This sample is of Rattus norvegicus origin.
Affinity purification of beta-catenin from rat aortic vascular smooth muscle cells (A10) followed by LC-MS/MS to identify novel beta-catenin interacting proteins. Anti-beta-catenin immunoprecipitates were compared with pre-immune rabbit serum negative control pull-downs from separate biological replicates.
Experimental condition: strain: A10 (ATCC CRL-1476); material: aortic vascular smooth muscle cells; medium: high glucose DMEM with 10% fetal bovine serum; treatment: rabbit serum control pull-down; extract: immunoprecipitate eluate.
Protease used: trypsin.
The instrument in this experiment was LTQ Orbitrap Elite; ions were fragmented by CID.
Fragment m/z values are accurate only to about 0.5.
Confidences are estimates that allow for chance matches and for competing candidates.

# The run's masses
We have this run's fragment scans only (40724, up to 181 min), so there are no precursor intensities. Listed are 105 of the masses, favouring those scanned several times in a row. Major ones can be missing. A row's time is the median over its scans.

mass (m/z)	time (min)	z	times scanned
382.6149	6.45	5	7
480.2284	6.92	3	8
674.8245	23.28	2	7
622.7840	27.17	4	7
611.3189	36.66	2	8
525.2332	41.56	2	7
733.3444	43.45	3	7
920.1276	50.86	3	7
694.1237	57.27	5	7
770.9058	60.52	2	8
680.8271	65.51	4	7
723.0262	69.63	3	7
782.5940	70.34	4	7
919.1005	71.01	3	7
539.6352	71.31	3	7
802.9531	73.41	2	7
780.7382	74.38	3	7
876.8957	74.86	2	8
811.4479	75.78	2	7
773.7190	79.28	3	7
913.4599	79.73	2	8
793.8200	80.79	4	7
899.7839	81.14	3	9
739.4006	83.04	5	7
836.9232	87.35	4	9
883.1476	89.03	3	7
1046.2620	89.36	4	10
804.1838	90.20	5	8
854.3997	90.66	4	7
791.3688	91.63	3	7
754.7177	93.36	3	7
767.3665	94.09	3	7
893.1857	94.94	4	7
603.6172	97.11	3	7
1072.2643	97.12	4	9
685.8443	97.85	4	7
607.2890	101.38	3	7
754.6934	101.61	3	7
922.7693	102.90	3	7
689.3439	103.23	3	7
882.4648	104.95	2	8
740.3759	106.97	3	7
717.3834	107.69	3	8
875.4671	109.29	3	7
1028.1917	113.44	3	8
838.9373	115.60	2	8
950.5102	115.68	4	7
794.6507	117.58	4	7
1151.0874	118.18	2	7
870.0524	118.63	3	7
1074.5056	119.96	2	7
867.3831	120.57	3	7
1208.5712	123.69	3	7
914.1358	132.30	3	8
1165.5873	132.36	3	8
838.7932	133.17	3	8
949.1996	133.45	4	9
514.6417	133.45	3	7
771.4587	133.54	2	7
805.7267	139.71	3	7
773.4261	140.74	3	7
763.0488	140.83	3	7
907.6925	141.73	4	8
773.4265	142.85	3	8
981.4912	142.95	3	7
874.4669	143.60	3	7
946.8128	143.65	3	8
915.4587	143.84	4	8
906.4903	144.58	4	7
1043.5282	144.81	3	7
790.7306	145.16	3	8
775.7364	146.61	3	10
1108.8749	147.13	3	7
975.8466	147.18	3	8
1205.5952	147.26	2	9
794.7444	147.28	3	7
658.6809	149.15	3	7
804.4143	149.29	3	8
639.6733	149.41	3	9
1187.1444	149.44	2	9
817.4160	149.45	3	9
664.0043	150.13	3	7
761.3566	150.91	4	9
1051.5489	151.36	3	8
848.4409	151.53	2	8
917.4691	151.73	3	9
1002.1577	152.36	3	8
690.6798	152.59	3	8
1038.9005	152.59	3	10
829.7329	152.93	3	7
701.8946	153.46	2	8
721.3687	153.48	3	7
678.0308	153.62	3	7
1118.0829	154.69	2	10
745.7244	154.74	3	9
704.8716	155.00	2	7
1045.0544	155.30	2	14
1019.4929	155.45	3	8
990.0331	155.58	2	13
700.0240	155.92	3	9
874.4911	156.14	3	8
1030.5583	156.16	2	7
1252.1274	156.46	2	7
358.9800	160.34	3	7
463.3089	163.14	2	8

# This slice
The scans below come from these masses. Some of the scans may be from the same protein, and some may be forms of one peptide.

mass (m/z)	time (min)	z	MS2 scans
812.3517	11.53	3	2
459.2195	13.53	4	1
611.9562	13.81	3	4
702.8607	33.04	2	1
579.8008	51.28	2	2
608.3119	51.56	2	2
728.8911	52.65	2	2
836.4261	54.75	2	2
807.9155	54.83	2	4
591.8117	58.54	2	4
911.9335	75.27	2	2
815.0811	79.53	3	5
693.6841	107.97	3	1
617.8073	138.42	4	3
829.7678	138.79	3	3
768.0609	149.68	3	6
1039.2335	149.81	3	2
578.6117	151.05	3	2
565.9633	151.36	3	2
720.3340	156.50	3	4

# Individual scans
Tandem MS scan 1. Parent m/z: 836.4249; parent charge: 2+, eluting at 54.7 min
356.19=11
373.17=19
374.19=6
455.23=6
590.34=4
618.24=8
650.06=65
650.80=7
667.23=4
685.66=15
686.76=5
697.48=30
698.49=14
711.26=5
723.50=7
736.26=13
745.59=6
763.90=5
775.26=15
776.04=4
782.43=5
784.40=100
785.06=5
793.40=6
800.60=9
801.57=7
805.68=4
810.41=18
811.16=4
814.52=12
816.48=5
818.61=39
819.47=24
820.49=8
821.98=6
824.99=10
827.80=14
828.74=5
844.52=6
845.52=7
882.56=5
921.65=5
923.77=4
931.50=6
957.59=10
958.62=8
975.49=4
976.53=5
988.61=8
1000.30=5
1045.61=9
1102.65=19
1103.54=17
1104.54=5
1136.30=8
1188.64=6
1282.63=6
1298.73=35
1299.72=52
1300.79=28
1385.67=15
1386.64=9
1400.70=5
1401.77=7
Candidates:
#1 [Carbamidomethyl]-GSTAPVGGGSFPNITPR (70%)
Source protein: Protein disulfide-isomerase A6 (Pdia6, Q63081), if the peptide is right
Identified fragments:
m/z 373.17: y3
m/z 697.48: y6
m/z 844.52: y7
m/z 931.50: y8
m/z 988.61: y9
m/z 1045.61: y10
m/z 1102.65: y11
m/z 1298.73: y13
m/z 650.06: y13^2
m/z 685.66: y14^2
m/z 736.26: y15^2
m/z 374.19: b4
m/z 975.49: b11
m/z 1299.72: b14
m/z 1400.70: b15
m/z 356.19: b4-H2O
m/z 723.50: b9-H2O
m/z 810.41: b10-H2O
m/z 957.59: b11-H2O
m/z 1282.63: b14-NH3
m/z 827.80: parent-H2O^2
m/z 698.49: y6 M+1
m/z 958.62: b11-H2O M+1
m/z 1103.54: y11 M+1
m/z 1300.79: b14 M+1

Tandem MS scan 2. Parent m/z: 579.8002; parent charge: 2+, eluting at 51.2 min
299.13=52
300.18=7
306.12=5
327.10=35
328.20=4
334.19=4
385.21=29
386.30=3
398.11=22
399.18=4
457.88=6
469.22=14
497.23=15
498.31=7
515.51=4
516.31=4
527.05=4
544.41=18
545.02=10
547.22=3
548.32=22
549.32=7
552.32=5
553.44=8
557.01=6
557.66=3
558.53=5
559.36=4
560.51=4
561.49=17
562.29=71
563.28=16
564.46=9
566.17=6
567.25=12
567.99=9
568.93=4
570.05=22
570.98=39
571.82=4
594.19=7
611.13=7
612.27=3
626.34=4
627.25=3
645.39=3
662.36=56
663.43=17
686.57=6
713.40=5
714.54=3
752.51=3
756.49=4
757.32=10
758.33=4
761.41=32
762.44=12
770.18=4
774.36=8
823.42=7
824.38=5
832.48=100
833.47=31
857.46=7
Candidates:
#1 YYAVNYPLR (99%)
Source protein: Histone deacetylase 1 (Hdac1, Q4QQW4)
Identified fragments:
m/z 385.21: y3
m/z 548.32: y4
m/z 662.36: y5
m/z 761.41: y6
m/z 832.48: y7
m/z 327.10: b2
m/z 398.11: b3
m/z 497.23: b4
m/z 774.36: b6
m/z 594.19: b5-NH3
m/z 757.32: b6-NH3
m/z 299.13: a2
m/z 469.22: a4
m/z 570.98: parent-H2O^2
m/z 386.30: y3 M+1
m/z 399.18: b3 M+1
m/z 549.32: y4 M+1
m/z 663.43: y5 M+1
m/z 758.33: b6-NH3 M+1
m/z 762.44: y6 M+1
m/z 833.47: y7 M+1

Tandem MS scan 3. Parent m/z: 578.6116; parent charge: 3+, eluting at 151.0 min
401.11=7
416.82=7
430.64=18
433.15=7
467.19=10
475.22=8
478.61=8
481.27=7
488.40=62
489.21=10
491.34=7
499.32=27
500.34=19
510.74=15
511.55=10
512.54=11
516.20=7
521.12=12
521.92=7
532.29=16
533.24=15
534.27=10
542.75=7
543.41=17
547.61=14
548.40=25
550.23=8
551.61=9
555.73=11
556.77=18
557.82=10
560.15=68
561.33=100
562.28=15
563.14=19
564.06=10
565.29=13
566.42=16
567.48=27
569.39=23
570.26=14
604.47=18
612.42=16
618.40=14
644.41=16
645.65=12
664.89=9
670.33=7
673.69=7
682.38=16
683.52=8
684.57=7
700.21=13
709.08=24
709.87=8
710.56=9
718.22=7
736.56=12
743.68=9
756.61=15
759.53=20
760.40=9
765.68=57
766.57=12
Candidates:
#1 GFLEFVEDFIQVPR and a calcium ion in place of two protons (+37.947 Da), position not fixed by the fragments (40%)
Source protein: RNA-binding protein FXR1 (Fxr1, Q5XI81), if the peptide is right
Identified fragments:
m/z 499.32: y4
m/z 612.42: y5
m/z 759.53: y6
m/z 709.08: y11^2
m/z 765.68: y12^2
m/z 488.40: b8^2
m/z 618.40: b10^2
m/z 682.38: b11^2
m/z 481.27: y4-H2O
m/z 760.40: y6 M+1

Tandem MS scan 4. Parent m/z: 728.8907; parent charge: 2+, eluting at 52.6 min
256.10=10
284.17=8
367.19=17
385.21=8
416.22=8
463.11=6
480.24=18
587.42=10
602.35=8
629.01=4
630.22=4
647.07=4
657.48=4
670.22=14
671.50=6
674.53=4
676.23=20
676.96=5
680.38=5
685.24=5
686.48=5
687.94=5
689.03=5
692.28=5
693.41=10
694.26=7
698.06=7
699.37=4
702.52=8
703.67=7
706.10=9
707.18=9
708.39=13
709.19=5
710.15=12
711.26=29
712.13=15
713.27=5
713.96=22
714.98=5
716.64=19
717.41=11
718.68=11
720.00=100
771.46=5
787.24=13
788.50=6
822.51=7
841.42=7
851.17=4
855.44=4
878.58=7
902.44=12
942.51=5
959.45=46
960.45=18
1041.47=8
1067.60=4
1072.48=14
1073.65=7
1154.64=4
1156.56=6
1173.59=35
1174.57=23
Candidates:
#1 [Carbamidomethyl]-LLTIGDANGEIQR (60%)
Source protein: Histone-arginine methyltransferase CARM1 (Carm1, Q4AE70), if the peptide is right
Identified fragments:
m/z 416.22: y3
m/z 602.35: y5
m/z 787.24: y7
m/z 902.44: y8
m/z 959.45: y9
m/z 1072.48: y10
m/z 1173.59: y11
m/z 587.42: y11^2
m/z 284.17: b2
m/z 385.21: b3
m/z 670.22: b6
m/z 855.44: b8
m/z 1041.47: b10
m/z 1154.64: b11
m/z 699.37: y6-NH3
m/z 942.51: y9-NH3
m/z 1156.56: y11-NH3
m/z 367.19: b3-H2O
m/z 256.10: a2
m/z 480.24: b4-H2O or y9^2
m/z 720.00: parent-H2O^2
m/z 960.45: y9 M+1
m/z 1073.65: y10 M+1
m/z 1174.57: y11 M+1

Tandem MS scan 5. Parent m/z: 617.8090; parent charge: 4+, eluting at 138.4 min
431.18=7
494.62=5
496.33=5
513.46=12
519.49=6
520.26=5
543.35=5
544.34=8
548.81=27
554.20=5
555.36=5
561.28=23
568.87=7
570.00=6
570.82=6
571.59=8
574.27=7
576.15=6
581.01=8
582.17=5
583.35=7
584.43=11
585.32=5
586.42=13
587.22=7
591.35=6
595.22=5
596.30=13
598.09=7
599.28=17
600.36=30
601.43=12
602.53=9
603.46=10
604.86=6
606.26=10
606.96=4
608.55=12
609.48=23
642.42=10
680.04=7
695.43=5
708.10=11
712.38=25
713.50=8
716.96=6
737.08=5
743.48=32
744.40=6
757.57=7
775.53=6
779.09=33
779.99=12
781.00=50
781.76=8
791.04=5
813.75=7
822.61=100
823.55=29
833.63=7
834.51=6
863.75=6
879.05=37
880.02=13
Candidates:
#1 KAEALAQISAAFEDLEQALQQR plus a potassium ion in place of a proton (+37.956 Da), site not determined (90%)
Source protein: Tripartite motif-containing protein 3 (Trim3, O70277)
Identified fragments:
m/z 544.34: y4
m/z 743.48: y6
m/z 708.10: y11^2
m/z 779.09: y13^2
m/z 822.61: y14^2
m/z 879.05: y15^2
m/z 513.46: b5
m/z 584.43: b6
m/z 712.38: b7
m/z 713.50: b7 M+1
m/z 744.40: y6 M+1

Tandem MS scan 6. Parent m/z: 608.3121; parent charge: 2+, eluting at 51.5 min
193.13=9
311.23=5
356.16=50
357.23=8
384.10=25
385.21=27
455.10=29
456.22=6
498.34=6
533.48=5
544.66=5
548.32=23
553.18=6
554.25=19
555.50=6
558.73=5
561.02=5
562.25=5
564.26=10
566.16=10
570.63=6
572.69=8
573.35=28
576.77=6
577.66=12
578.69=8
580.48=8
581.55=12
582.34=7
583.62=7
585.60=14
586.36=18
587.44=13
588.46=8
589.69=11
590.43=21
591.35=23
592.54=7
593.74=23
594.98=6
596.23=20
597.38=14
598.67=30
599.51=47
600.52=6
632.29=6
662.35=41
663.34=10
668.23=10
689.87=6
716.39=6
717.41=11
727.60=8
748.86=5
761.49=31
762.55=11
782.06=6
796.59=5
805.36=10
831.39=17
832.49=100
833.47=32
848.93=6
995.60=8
Compared with scan 2, the neutral mass is about 57.02 Da heavier. Shared peaks include that scan's y3, y4, y5, y6 and y7. Moved by the same mass: scan 2's b2 to 384.10, b3 to 455.10, b4 to 554.25, b6 to 831.39.
Candidates:
#1 [Carbamidomethyl]-YYAVNYPLR (85%)
Source protein: Histone deacetylase 1 (Hdac1, Q4QQW4)
Identified fragments:
m/z 385.21: y3
m/z 548.32: y4
m/z 662.35: y5
m/z 761.49: y6
m/z 832.49: y7
m/z 995.60: y8
m/z 498.34: y8^2
m/z 384.10: b2
m/z 455.10: b3
m/z 554.25: b4
m/z 668.23: b5
m/z 831.39: b6
m/z 193.13: a1
m/z 356.16: a2
m/z 599.51: parent-H2O^2
m/z 456.22: b3 M+1
m/z 663.34: y5 M+1
m/z 762.55: y6 M+1
m/z 833.47: y7 M+1

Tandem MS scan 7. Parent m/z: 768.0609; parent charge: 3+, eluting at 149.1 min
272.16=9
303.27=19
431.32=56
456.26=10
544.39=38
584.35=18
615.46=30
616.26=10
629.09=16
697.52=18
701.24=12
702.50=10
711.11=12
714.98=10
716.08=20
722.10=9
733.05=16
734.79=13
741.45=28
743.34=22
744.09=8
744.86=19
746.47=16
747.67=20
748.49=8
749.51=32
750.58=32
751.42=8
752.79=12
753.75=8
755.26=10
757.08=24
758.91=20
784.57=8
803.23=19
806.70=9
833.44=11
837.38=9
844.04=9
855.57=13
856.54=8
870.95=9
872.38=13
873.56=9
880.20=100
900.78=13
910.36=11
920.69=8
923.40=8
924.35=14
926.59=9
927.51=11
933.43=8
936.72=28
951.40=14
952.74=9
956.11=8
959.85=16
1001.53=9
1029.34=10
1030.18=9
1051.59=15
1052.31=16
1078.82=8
Candidates:
#1 AEALAQISAAFEDLEQALQQR (99%)
Source protein: Tripartite motif-containing protein 3 (Trim3, O70277)
Identified fragments:
m/z 303.27: y2
m/z 431.32: y3
m/z 544.39: y4
m/z 615.46: y5
m/z 743.34: y6
m/z 872.38: y7
m/z 924.35: y16^2
m/z 959.85: y17^2
m/z 1051.59: y19^2
m/z 272.16: b3
m/z 456.26: b5
m/z 584.35: b6
m/z 697.52: b7
m/z 784.57: b8
m/z 855.57: b9
m/z 926.59: b10
m/z 880.20: b17^2
m/z 936.72: b18^2
m/z 870.95: b17-H2O^2
m/z 927.51: b18-H2O^2
m/z 856.54: b9 M+1
m/z 873.56: y7 M+1

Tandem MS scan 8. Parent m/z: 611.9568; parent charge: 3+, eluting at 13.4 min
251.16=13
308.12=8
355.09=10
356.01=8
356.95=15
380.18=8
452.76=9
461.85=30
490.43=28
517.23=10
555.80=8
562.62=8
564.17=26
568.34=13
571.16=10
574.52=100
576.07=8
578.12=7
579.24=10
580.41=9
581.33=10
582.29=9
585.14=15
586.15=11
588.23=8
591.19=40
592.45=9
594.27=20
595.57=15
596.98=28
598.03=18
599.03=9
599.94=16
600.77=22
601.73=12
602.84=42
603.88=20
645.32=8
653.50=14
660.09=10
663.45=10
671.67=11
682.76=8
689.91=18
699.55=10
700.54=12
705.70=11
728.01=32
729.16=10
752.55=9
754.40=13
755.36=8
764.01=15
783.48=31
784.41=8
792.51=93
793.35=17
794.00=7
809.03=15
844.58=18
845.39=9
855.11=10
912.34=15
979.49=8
Candidates:
#1 IHEGC[Carbamidomethyl]E[Carbamidomethyl]EPATHNALAK (55%)
#2 IHEGC[Carbamidomethyl]EE[Carbamidomethyl]PATHNALAK (15%)
The peaks do not settle the modification site.
Source protein: Clathrin heavy chain 1 (Cltc, P11442), if the peptide is right
Identified fragments (first sequence):
m/z 653.50: y6
m/z 754.40: y7
m/z 461.85: y9^2
m/z 699.55: y12^2
m/z 728.01: y13^2
m/z 792.51: y14^2
m/z 574.52: y15^3
m/z 251.16: b2
m/z 380.18: b3
m/z 783.48: b6
m/z 912.34: b7
m/z 591.19: b10^2
m/z 660.09: b11^2
m/z 752.55: b13^2
m/z 809.03: b14^2
m/z 844.58: b15^2
m/z 579.24: b5-H2O
m/z 755.36: y7 M+1
m/z 784.41: b6 M+1

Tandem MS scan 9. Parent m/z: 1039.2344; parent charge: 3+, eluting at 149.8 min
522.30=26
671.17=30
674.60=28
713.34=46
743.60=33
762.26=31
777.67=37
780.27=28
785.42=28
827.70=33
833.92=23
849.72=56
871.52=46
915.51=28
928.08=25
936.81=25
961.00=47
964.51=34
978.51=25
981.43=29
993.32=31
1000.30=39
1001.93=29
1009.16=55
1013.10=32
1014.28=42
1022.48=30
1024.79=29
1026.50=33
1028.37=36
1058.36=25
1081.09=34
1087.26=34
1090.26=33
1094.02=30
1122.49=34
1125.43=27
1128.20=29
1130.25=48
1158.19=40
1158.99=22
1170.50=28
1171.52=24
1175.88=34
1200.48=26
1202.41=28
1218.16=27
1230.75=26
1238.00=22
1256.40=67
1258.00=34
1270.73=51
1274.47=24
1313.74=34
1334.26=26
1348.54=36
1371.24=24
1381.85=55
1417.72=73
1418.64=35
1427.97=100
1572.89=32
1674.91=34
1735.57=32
Candidates:
#1 LVAAPLFELYDNAPGYGPIISSLPQLLSR picked at isotope +1 (45%)
#2 LVAAPLFELYDN[Deamidated]APGYGPIISSLPQLLSR (5%)
The 1 Da shift has two readings: isotope or deamidation.
Source protein: Cleavage and polyadenylation specificity factor subunit 5 (Nudt21, Q4KM65), if the peptide is right
Identified fragments (first sequence):
m/z 713.34: y6
m/z 1000.30: y9
m/z 849.72: y16^2
m/z 1081.09: y20^2
m/z 1202.41: y22^2
m/z 1417.72: b13
m/z 1001.93: b19^2
m/z 1058.36: b20^2
m/z 1418.64: b13 M+1

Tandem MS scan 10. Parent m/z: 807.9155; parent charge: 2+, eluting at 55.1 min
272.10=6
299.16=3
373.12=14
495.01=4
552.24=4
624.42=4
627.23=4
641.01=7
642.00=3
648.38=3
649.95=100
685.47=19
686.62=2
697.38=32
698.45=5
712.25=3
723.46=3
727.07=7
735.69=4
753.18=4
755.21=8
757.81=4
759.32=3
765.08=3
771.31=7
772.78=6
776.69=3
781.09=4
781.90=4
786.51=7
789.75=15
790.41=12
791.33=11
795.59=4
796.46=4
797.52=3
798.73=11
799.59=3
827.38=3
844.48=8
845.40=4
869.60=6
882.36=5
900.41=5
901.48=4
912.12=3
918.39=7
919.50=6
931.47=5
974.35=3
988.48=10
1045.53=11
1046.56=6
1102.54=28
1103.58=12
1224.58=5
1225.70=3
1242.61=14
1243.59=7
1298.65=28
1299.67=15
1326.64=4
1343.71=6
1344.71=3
Candidates:
#1 GSTAPVGGGSFPNITPR (99%)
Source protein: Protein disulfide-isomerase A6 (Pdia6, Q63081)
Identified fragments:
m/z 272.10: y2
m/z 373.12: y3
m/z 697.38: y6
m/z 844.48: y7
m/z 931.47: y8
m/z 988.48: y9
m/z 1045.53: y10
m/z 1102.54: y11
m/z 1298.65: y13
m/z 649.95: y13^2
m/z 685.47: y14^2
m/z 627.23: b8
m/z 771.31: b10
m/z 918.39: b11
m/z 1242.61: b14
m/z 1343.71: b15
m/z 827.38: y7-NH3
m/z 299.16: b4-H2O
m/z 552.24: b7-H2O
m/z 900.41: b11-H2O
m/z 1224.58: b14-H2O
m/z 1326.64: b15-NH3
m/z 798.73: parent-H2O^2
m/z 698.45: y6 M+1
m/z 845.40: y7 M+1
m/z 1046.56: y10 M+1
m/z 1103.58: y11 M+1
m/z 1243.59: b14 M+1
m/z 1299.67: y13 M+1
m/z 1344.71: b15 M+1

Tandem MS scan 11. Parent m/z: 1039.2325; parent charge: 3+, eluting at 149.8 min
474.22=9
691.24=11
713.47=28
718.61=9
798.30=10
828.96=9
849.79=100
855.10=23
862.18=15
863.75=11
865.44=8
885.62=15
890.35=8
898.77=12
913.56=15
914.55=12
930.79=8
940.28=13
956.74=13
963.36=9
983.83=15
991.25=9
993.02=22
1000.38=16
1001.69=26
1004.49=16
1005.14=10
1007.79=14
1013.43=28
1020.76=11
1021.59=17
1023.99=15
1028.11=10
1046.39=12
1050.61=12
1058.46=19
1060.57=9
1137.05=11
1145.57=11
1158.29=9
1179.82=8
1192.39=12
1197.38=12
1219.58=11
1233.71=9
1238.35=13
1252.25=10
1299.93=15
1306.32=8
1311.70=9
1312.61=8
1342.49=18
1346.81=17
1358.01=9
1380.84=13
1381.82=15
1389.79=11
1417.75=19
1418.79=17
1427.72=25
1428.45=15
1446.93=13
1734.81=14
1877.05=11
Candidates:
#1 LVAAPLFELYDNAPGYGPIISSLPQLLSR picked at isotope +1 (45%)
Source protein: Cleavage and polyadenylation specificity factor subunit 5 (Nudt21, Q4KM65), if the peptide is right
Identified fragments:
m/z 713.47: y6
m/z 913.56: y8
m/z 1000.38: y9
m/z 849.79: y16^2
m/z 1346.81: b12
m/z 1417.75: b13
m/z 1734.81: b16
m/z 1001.69: b19^2
m/z 1058.46: b20^2
m/z 1145.57: b22^2
m/z 1427.72: b27^2
m/z 1389.79: a13
m/z 1380.84: y13 or y25^2
m/z 1418.79: b13 M+1

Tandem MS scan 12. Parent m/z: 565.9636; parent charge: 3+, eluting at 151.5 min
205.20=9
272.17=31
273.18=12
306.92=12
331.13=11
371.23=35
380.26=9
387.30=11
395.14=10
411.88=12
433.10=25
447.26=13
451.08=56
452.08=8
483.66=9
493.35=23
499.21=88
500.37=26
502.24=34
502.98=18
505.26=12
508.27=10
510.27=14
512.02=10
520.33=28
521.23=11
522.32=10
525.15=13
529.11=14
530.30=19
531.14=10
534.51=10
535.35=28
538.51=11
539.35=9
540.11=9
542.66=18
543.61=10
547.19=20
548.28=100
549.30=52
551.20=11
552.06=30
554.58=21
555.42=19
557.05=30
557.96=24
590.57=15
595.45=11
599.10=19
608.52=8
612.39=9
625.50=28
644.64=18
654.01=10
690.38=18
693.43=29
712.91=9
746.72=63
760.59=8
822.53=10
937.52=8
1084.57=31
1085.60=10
Candidates:
#1 GFLEFVEDFIQVPR (99%)
Source protein: RNA-binding protein FXR1 (Fxr1, Q5XI81)
Identified fragments:
m/z 272.17: y2
m/z 371.23: y3
m/z 499.21: y4
m/z 612.39: y5
m/z 306.92: y5^2
m/z 380.26: y6^2
m/z 502.24: y8^2
m/z 552.06: y9^2
m/z 625.50: y10^2
m/z 746.72: y12^2
m/z 205.20: b2
m/z 447.26: b4
m/z 693.43: b6
m/z 822.53: b7
m/z 411.88: b7^2
m/z 937.52: b8
m/z 1084.57: b9
m/z 712.91: b12^2
m/z 500.37: y4 M+1
m/z 1085.60: b9 M+1

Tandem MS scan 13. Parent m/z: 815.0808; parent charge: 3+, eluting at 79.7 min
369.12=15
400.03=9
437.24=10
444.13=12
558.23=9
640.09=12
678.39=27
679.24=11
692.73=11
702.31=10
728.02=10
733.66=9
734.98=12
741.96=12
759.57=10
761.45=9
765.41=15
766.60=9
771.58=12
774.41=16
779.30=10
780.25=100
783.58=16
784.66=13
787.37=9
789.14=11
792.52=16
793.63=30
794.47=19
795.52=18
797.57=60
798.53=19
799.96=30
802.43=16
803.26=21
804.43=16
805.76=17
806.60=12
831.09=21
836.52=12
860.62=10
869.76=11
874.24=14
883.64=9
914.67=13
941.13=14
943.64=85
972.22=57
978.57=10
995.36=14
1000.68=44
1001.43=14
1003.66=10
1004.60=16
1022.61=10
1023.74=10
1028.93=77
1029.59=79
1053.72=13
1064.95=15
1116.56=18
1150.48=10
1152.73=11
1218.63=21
Candidates:
#1 [Acetyl]-ATTAGGGPGAAAGAVGAGGAAAASGLAVYR (99%)
Source protein: SWI/SNF related, matrix associated, actin dependent regulator of chromatin, subfamily c, member 1 (Predicted), isoform CRA_a (Smarcc1, A6I3D4)
Identified fragments:
m/z 437.24: y3
m/z 678.39: y6
m/z 765.41: y7
m/z 836.52: y8
m/z 978.57: y10
m/z 943.64: y23^2
m/z 972.22: y24^2
m/z 1000.68: y25^2
m/z 1028.93: y26^2
m/z 1064.95: y27^2
m/z 444.13: b5
m/z 558.23: b7
m/z 1152.73: b15
m/z 733.66: b20^2
m/z 883.64: b24^2
m/z 369.12: b4-H2O
m/z 831.09: y20^2 or b23-H2O^2
m/z 679.24: y6 M+1
m/z 766.60: y7 M+1

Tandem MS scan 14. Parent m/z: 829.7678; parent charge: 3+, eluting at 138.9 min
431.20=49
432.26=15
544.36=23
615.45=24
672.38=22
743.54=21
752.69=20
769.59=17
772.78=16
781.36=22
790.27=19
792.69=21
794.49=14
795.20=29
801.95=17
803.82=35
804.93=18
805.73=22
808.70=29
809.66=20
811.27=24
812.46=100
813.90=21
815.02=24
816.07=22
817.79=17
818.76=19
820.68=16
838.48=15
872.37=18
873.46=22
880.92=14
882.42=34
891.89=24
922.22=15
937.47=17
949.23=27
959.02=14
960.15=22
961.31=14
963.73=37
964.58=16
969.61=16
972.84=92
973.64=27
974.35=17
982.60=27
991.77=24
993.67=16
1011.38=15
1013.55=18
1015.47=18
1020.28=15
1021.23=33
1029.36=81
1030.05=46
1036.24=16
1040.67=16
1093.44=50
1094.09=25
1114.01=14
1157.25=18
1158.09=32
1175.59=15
Candidates:
#1 [Carbamidomethyl]-KAEALAQISAAFEDLEQALQQR (35%)
#2 KAE[Carbamidomethyl]ALAQISAAFEDLEQALQQR (15%)
The peaks do not settle the modification site.
Source protein: Tripartite motif-containing protein 3 (Trim3, O70277), if the peptide is right
Identified fragments (first sequence):
m/z 431.20: y3
m/z 544.36: y4
m/z 615.45: y5
m/z 743.54: y6
m/z 872.37: y7
m/z 803.82: y14^2
m/z 769.59: b7
m/z 882.42: b8
m/z 969.61: b9
m/z 1040.67: b10
m/z 808.70: b15^2
m/z 972.84: b18^2
m/z 1029.36: b19^2
m/z 1093.44: b20^2
m/z 1157.25: b21^2
m/z 963.73: b18-H2O^2
m/z 432.26: y3 M+1

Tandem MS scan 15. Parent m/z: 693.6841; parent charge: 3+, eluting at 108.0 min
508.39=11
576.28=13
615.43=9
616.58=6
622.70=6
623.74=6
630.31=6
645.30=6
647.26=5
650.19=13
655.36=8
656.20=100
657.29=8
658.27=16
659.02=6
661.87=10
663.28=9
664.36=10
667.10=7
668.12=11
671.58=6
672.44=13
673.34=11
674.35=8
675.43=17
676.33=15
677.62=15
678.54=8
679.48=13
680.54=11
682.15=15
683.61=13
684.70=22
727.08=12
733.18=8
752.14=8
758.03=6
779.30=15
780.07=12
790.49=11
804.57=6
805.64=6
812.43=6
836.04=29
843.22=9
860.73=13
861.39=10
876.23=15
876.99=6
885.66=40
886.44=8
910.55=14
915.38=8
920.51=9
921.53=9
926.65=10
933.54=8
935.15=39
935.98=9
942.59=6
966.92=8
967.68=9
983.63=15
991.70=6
Candidates: not identified

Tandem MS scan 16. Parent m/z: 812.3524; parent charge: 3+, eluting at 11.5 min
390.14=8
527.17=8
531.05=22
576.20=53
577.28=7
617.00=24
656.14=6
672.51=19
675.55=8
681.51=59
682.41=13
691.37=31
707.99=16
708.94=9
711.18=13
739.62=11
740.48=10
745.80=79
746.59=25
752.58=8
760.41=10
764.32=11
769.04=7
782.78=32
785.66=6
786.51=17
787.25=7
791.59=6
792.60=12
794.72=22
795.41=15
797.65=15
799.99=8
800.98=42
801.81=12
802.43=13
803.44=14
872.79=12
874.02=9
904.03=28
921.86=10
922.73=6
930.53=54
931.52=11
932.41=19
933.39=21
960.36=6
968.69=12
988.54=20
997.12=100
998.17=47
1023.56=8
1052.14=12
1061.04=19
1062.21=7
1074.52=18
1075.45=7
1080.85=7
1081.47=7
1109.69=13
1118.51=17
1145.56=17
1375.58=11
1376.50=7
Candidates:
#1 AENKGENESDEGDKIQDGENEK (99%)
Source protein: SWI/SNF related, matrix associated, actin dependent regulator of chromatin, subfamily c, member 1 (Predicted), isoform CRA_a (Smarcc1, A6I3D4)
Identified fragments:
m/z 390.14: y3
m/z 576.20: y5
m/z 691.37: y6
m/z 932.41: y8
m/z 531.05: y9^2
m/z 617.00: y11^2
m/z 681.51: y12^2
m/z 782.78: y14^2
m/z 904.03: y16^2
m/z 968.69: y17^2
m/z 997.12: y18^2
m/z 1061.04: y19^2
m/z 707.99: y19^3
m/z 745.80: y20^3
m/z 1074.52: b10
m/z 1375.58: b13
m/z 752.58: b14^2
m/z 872.79: b16^2
m/z 930.53: b17^2
m/z 1023.56: b19^2
m/z 1080.85: b20^2
m/z 802.43: y7-NH3
m/z 672.51: y12-H2O^2
m/z 1052.14: y19-H2O^2
m/z 799.99: b15-H2O^2
m/z 577.28: y5 M+1
m/z 1075.45: b10 M+1
m/z 1376.50: b13 M+1

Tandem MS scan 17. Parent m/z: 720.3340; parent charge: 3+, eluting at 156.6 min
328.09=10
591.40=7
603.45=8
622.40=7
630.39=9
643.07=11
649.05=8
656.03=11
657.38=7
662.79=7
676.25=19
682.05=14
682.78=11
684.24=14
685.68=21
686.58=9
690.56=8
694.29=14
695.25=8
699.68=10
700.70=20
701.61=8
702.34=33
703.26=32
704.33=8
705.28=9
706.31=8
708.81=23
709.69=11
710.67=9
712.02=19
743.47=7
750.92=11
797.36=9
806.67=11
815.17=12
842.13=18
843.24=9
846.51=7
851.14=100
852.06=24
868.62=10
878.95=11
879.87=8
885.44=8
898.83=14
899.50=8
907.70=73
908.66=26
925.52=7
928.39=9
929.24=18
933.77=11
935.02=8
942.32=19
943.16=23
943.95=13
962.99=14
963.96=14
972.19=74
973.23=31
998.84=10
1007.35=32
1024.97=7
Candidates:
#1 DTELAEELLQWFLQEEK with a calcium ion in place of two protons (+37.947 Da); the site is not settled (30%)
Source protein: Clathrin heavy chain 1 (Cltc, P11442), if the peptide is right
Identified fragments:
m/z 684.24: y5
m/z 750.92: y11^2
m/z 851.14: y13^2
m/z 907.70: y14^2
m/z 972.19: y15^2
m/z 1007.35: b16^2
m/z 328.09: b3-H2O
m/z 656.03: b11-H2O^2

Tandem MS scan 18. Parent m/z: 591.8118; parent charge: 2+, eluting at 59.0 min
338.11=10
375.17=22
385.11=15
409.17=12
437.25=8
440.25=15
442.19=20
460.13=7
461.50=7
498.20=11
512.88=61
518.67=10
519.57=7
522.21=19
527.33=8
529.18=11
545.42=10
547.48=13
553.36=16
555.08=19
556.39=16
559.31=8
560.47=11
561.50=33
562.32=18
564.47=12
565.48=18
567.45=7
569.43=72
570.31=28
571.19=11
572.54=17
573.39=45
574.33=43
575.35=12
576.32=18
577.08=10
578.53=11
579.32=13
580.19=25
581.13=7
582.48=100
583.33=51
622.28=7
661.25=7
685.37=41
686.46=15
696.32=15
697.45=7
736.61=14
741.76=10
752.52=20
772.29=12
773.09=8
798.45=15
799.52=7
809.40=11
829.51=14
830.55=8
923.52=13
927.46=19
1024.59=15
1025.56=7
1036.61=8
Candidates:
#1 [Carbamidomethyl]-TPEIYLAYR (85%)
Source protein: SWI/SNF related, matrix associated, actin dependent regulator of chromatin, subfamily c, member 1 (Predicted), isoform CRA_a (Smarcc1, A6I3D4)
Identified fragments:
m/z 338.11: y2
m/z 409.17: y3
m/z 522.21: y4
m/z 685.37: y5
m/z 798.45: y6
m/z 927.46: y7
m/z 1024.59: y8
m/z 512.88: y8^2
m/z 385.11: b3
m/z 498.20: b4
m/z 661.25: b5
m/z 582.48: parent-H2O^2
m/z 686.46: y5 M+1
m/z 799.52: y6 M+1
m/z 1025.56: y8 M+1

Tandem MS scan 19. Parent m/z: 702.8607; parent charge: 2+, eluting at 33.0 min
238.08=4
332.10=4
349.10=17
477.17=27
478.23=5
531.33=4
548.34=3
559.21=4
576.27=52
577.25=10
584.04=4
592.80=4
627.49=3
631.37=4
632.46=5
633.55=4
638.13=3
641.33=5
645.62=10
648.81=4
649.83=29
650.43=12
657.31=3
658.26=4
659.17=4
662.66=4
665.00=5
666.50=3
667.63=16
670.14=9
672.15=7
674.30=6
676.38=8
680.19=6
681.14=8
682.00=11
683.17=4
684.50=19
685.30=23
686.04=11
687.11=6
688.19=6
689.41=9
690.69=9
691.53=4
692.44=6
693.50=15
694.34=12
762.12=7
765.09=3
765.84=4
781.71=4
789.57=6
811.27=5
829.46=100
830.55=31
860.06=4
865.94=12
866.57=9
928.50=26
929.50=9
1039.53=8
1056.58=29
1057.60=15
Candidates:
#1 [Carbamidomethyl]-YQQVPTDALANK (90%)
Source protein: La ribonucleoprotein 1, translational regulator (Larp1, A0A8I6GJC3)
Identified fragments:
m/z 631.37: y6
m/z 829.46: y8
m/z 928.50: y9
m/z 1056.58: y10
m/z 592.80: y11^2
m/z 349.10: b2
m/z 477.17: b3
m/z 576.27: b4
m/z 1039.53: y10-NH3
m/z 559.21: b4-NH3
m/z 548.34: a4
m/z 478.23: b3 M+1
m/z 577.25: b4 M+1
m/z 830.55: y8 M+1
m/z 929.50: y9 M+1
m/z 1057.60: y10 M+1

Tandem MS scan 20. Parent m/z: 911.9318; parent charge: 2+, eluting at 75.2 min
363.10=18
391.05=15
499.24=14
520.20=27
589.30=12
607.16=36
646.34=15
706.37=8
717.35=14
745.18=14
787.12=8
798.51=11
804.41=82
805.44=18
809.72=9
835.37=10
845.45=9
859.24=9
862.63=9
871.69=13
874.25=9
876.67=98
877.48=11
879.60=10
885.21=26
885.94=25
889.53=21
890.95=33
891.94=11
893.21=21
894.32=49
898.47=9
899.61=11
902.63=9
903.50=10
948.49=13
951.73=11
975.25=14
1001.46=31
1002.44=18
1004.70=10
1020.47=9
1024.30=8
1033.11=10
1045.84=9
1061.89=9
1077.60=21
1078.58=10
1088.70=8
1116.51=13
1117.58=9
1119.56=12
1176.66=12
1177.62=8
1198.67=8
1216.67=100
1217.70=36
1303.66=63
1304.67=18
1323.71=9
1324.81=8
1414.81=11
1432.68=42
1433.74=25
Candidates:
#1 [Carbamidomethyl]-FWESPDTVSQLDSVR (80%)
Source protein: SWI/SNF related, matrix associated, actin dependent regulator of chromatin, subfamily c, member 1 (Predicted), isoform CRA_a (Smarcc1, A6I3D4), if the peptide is right
Identified fragments:
m/z 589.30: y5
m/z 717.35: y6
m/z 804.41: y7
m/z 903.50: y8
m/z 1119.56: y10
m/z 1216.67: y11
m/z 1303.66: y12
m/z 1432.68: y13
m/z 391.05: b2
m/z 520.20: b3
m/z 607.16: b4
m/z 1001.46: b8-H2O
m/z 363.10: a2
m/z 805.44: y7 M+1
m/z 1002.44: b8-H2O M+1
m/z 1217.70: y11 M+1
m/z 1304.67: y12 M+1
m/z 1433.74: y13 M+1

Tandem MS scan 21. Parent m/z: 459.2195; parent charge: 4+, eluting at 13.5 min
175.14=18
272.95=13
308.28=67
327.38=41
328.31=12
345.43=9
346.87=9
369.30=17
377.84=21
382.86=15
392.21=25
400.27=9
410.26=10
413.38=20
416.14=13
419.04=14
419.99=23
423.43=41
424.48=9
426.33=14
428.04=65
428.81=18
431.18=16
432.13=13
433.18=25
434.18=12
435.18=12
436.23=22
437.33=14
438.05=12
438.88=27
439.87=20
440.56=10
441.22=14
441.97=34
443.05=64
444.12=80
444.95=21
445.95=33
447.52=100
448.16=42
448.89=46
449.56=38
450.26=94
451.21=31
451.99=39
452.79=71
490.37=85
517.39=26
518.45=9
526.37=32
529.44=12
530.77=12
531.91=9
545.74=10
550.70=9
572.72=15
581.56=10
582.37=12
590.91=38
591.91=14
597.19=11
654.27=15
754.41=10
Candidates:
#1 IH[Carbamidomethyl]EGC[Carbamidomethyl]EEPATHNALAK (30%)
#2 [Carbamidomethyl]-IHEGC[Carbamidomethyl]EEPATHNALAK (25%)
The peaks do not settle the modification site.
Source protein: Clathrin heavy chain 1 (Cltc, P11442), if the peptide is right
Identified fragments (first sequence):
m/z 754.41: y7
m/z 413.38: y8^2
m/z 526.37: y10^2
m/z 590.91: y11^2
m/z 654.27: b5
m/z 392.21: b6^2
m/z 308.28: b2 or y9^3

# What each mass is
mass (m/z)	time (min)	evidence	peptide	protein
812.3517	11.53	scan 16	AENKGENESDEGDKIQDGENEK	Smarcc1
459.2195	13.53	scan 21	IH[Carbamidomethyl]EGC[Carbamidomethyl]EEPATHNALAK (only a guess)	Cltc, if the peptide is right
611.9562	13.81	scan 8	IHEGC[Carbamidomethyl]E[Carbamidomethyl]EPATHNALAK (uncertain)	Cltc, if the peptide is right
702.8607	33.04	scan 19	[Carbamidomethyl]-YQQVPTDALANK	Larp1
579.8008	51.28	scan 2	YYAVNYPLR	Hdac1
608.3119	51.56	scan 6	[Carbamidomethyl]-YYAVNYPLR	Hdac1
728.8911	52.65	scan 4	[Carbamidomethyl]-LLTIGDANGEIQR (uncertain)	Carm1, if the peptide is right
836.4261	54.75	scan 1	[Carbamidomethyl]-GSTAPVGGGSFPNITPR (uncertain)	Pdia6, if the peptide is right
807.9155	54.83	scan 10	GSTAPVGGGSFPNITPR	Pdia6
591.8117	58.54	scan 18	[Carbamidomethyl]-TPEIYLAYR	Smarcc1
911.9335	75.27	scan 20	[Carbamidomethyl]-FWESPDTVSQLDSVR (uncertain)	Smarcc1, if the peptide is right
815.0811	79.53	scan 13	[Acetyl]-ATTAGGGPGAAAGAVGAGGAAAASGLAVYR	Smarcc1
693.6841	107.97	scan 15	no label	-
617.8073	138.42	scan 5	KAEALAQISAAFEDLEQALQQR with a potassium ion in place of a proton (+37.956 Da); the site is not settled	Trim3
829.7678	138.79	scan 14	[Carbamidomethyl]-KAEALAQISAAFEDLEQALQQR (only a guess)	Trim3, if the peptide is right
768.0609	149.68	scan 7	AEALAQISAAFEDLEQALQQR	Trim3
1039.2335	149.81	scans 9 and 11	LVAAPLFELYDNAPGYGPIISSLPQLLSR picked at isotope +1 (only a guess)	Nudt21, if the peptide is right
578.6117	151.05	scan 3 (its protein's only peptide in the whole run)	GFLEFVEDFIQVPR with a calcium ion in place of two protons (+37.947 Da) (unlocalised) (only a guess)	Fxr1, if the peptide is right (rests on one peptide)
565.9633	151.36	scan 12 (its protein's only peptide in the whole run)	GFLEFVEDFIQVPR	Fxr1 (rests on one peptide)
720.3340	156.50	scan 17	DTELAEELLQWFLQEEK plus a calcium ion in place of two protons (+37.947 Da), site not determined (only a guess)	Cltc, if the peptide is right

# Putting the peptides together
- Scans 5 and 7: 2 peptides of Tripartite motif-containing protein 3 (Trim3, O70277). These scans cover residues 194-215 of its 744 residues. Scan 14 may belong here too.
- Scans 13, 16 and 18: 3 peptides of SWI/SNF related, matrix associated, actin dependent regulator of chromatin, subfamily c, member 1 (Predicted), isoform CRA_a (Smarcc1, A6I3D4). These scans cover residues 2-31, 482-490 and 792-813 of its 1102 residues. Scan 20 may belong here too.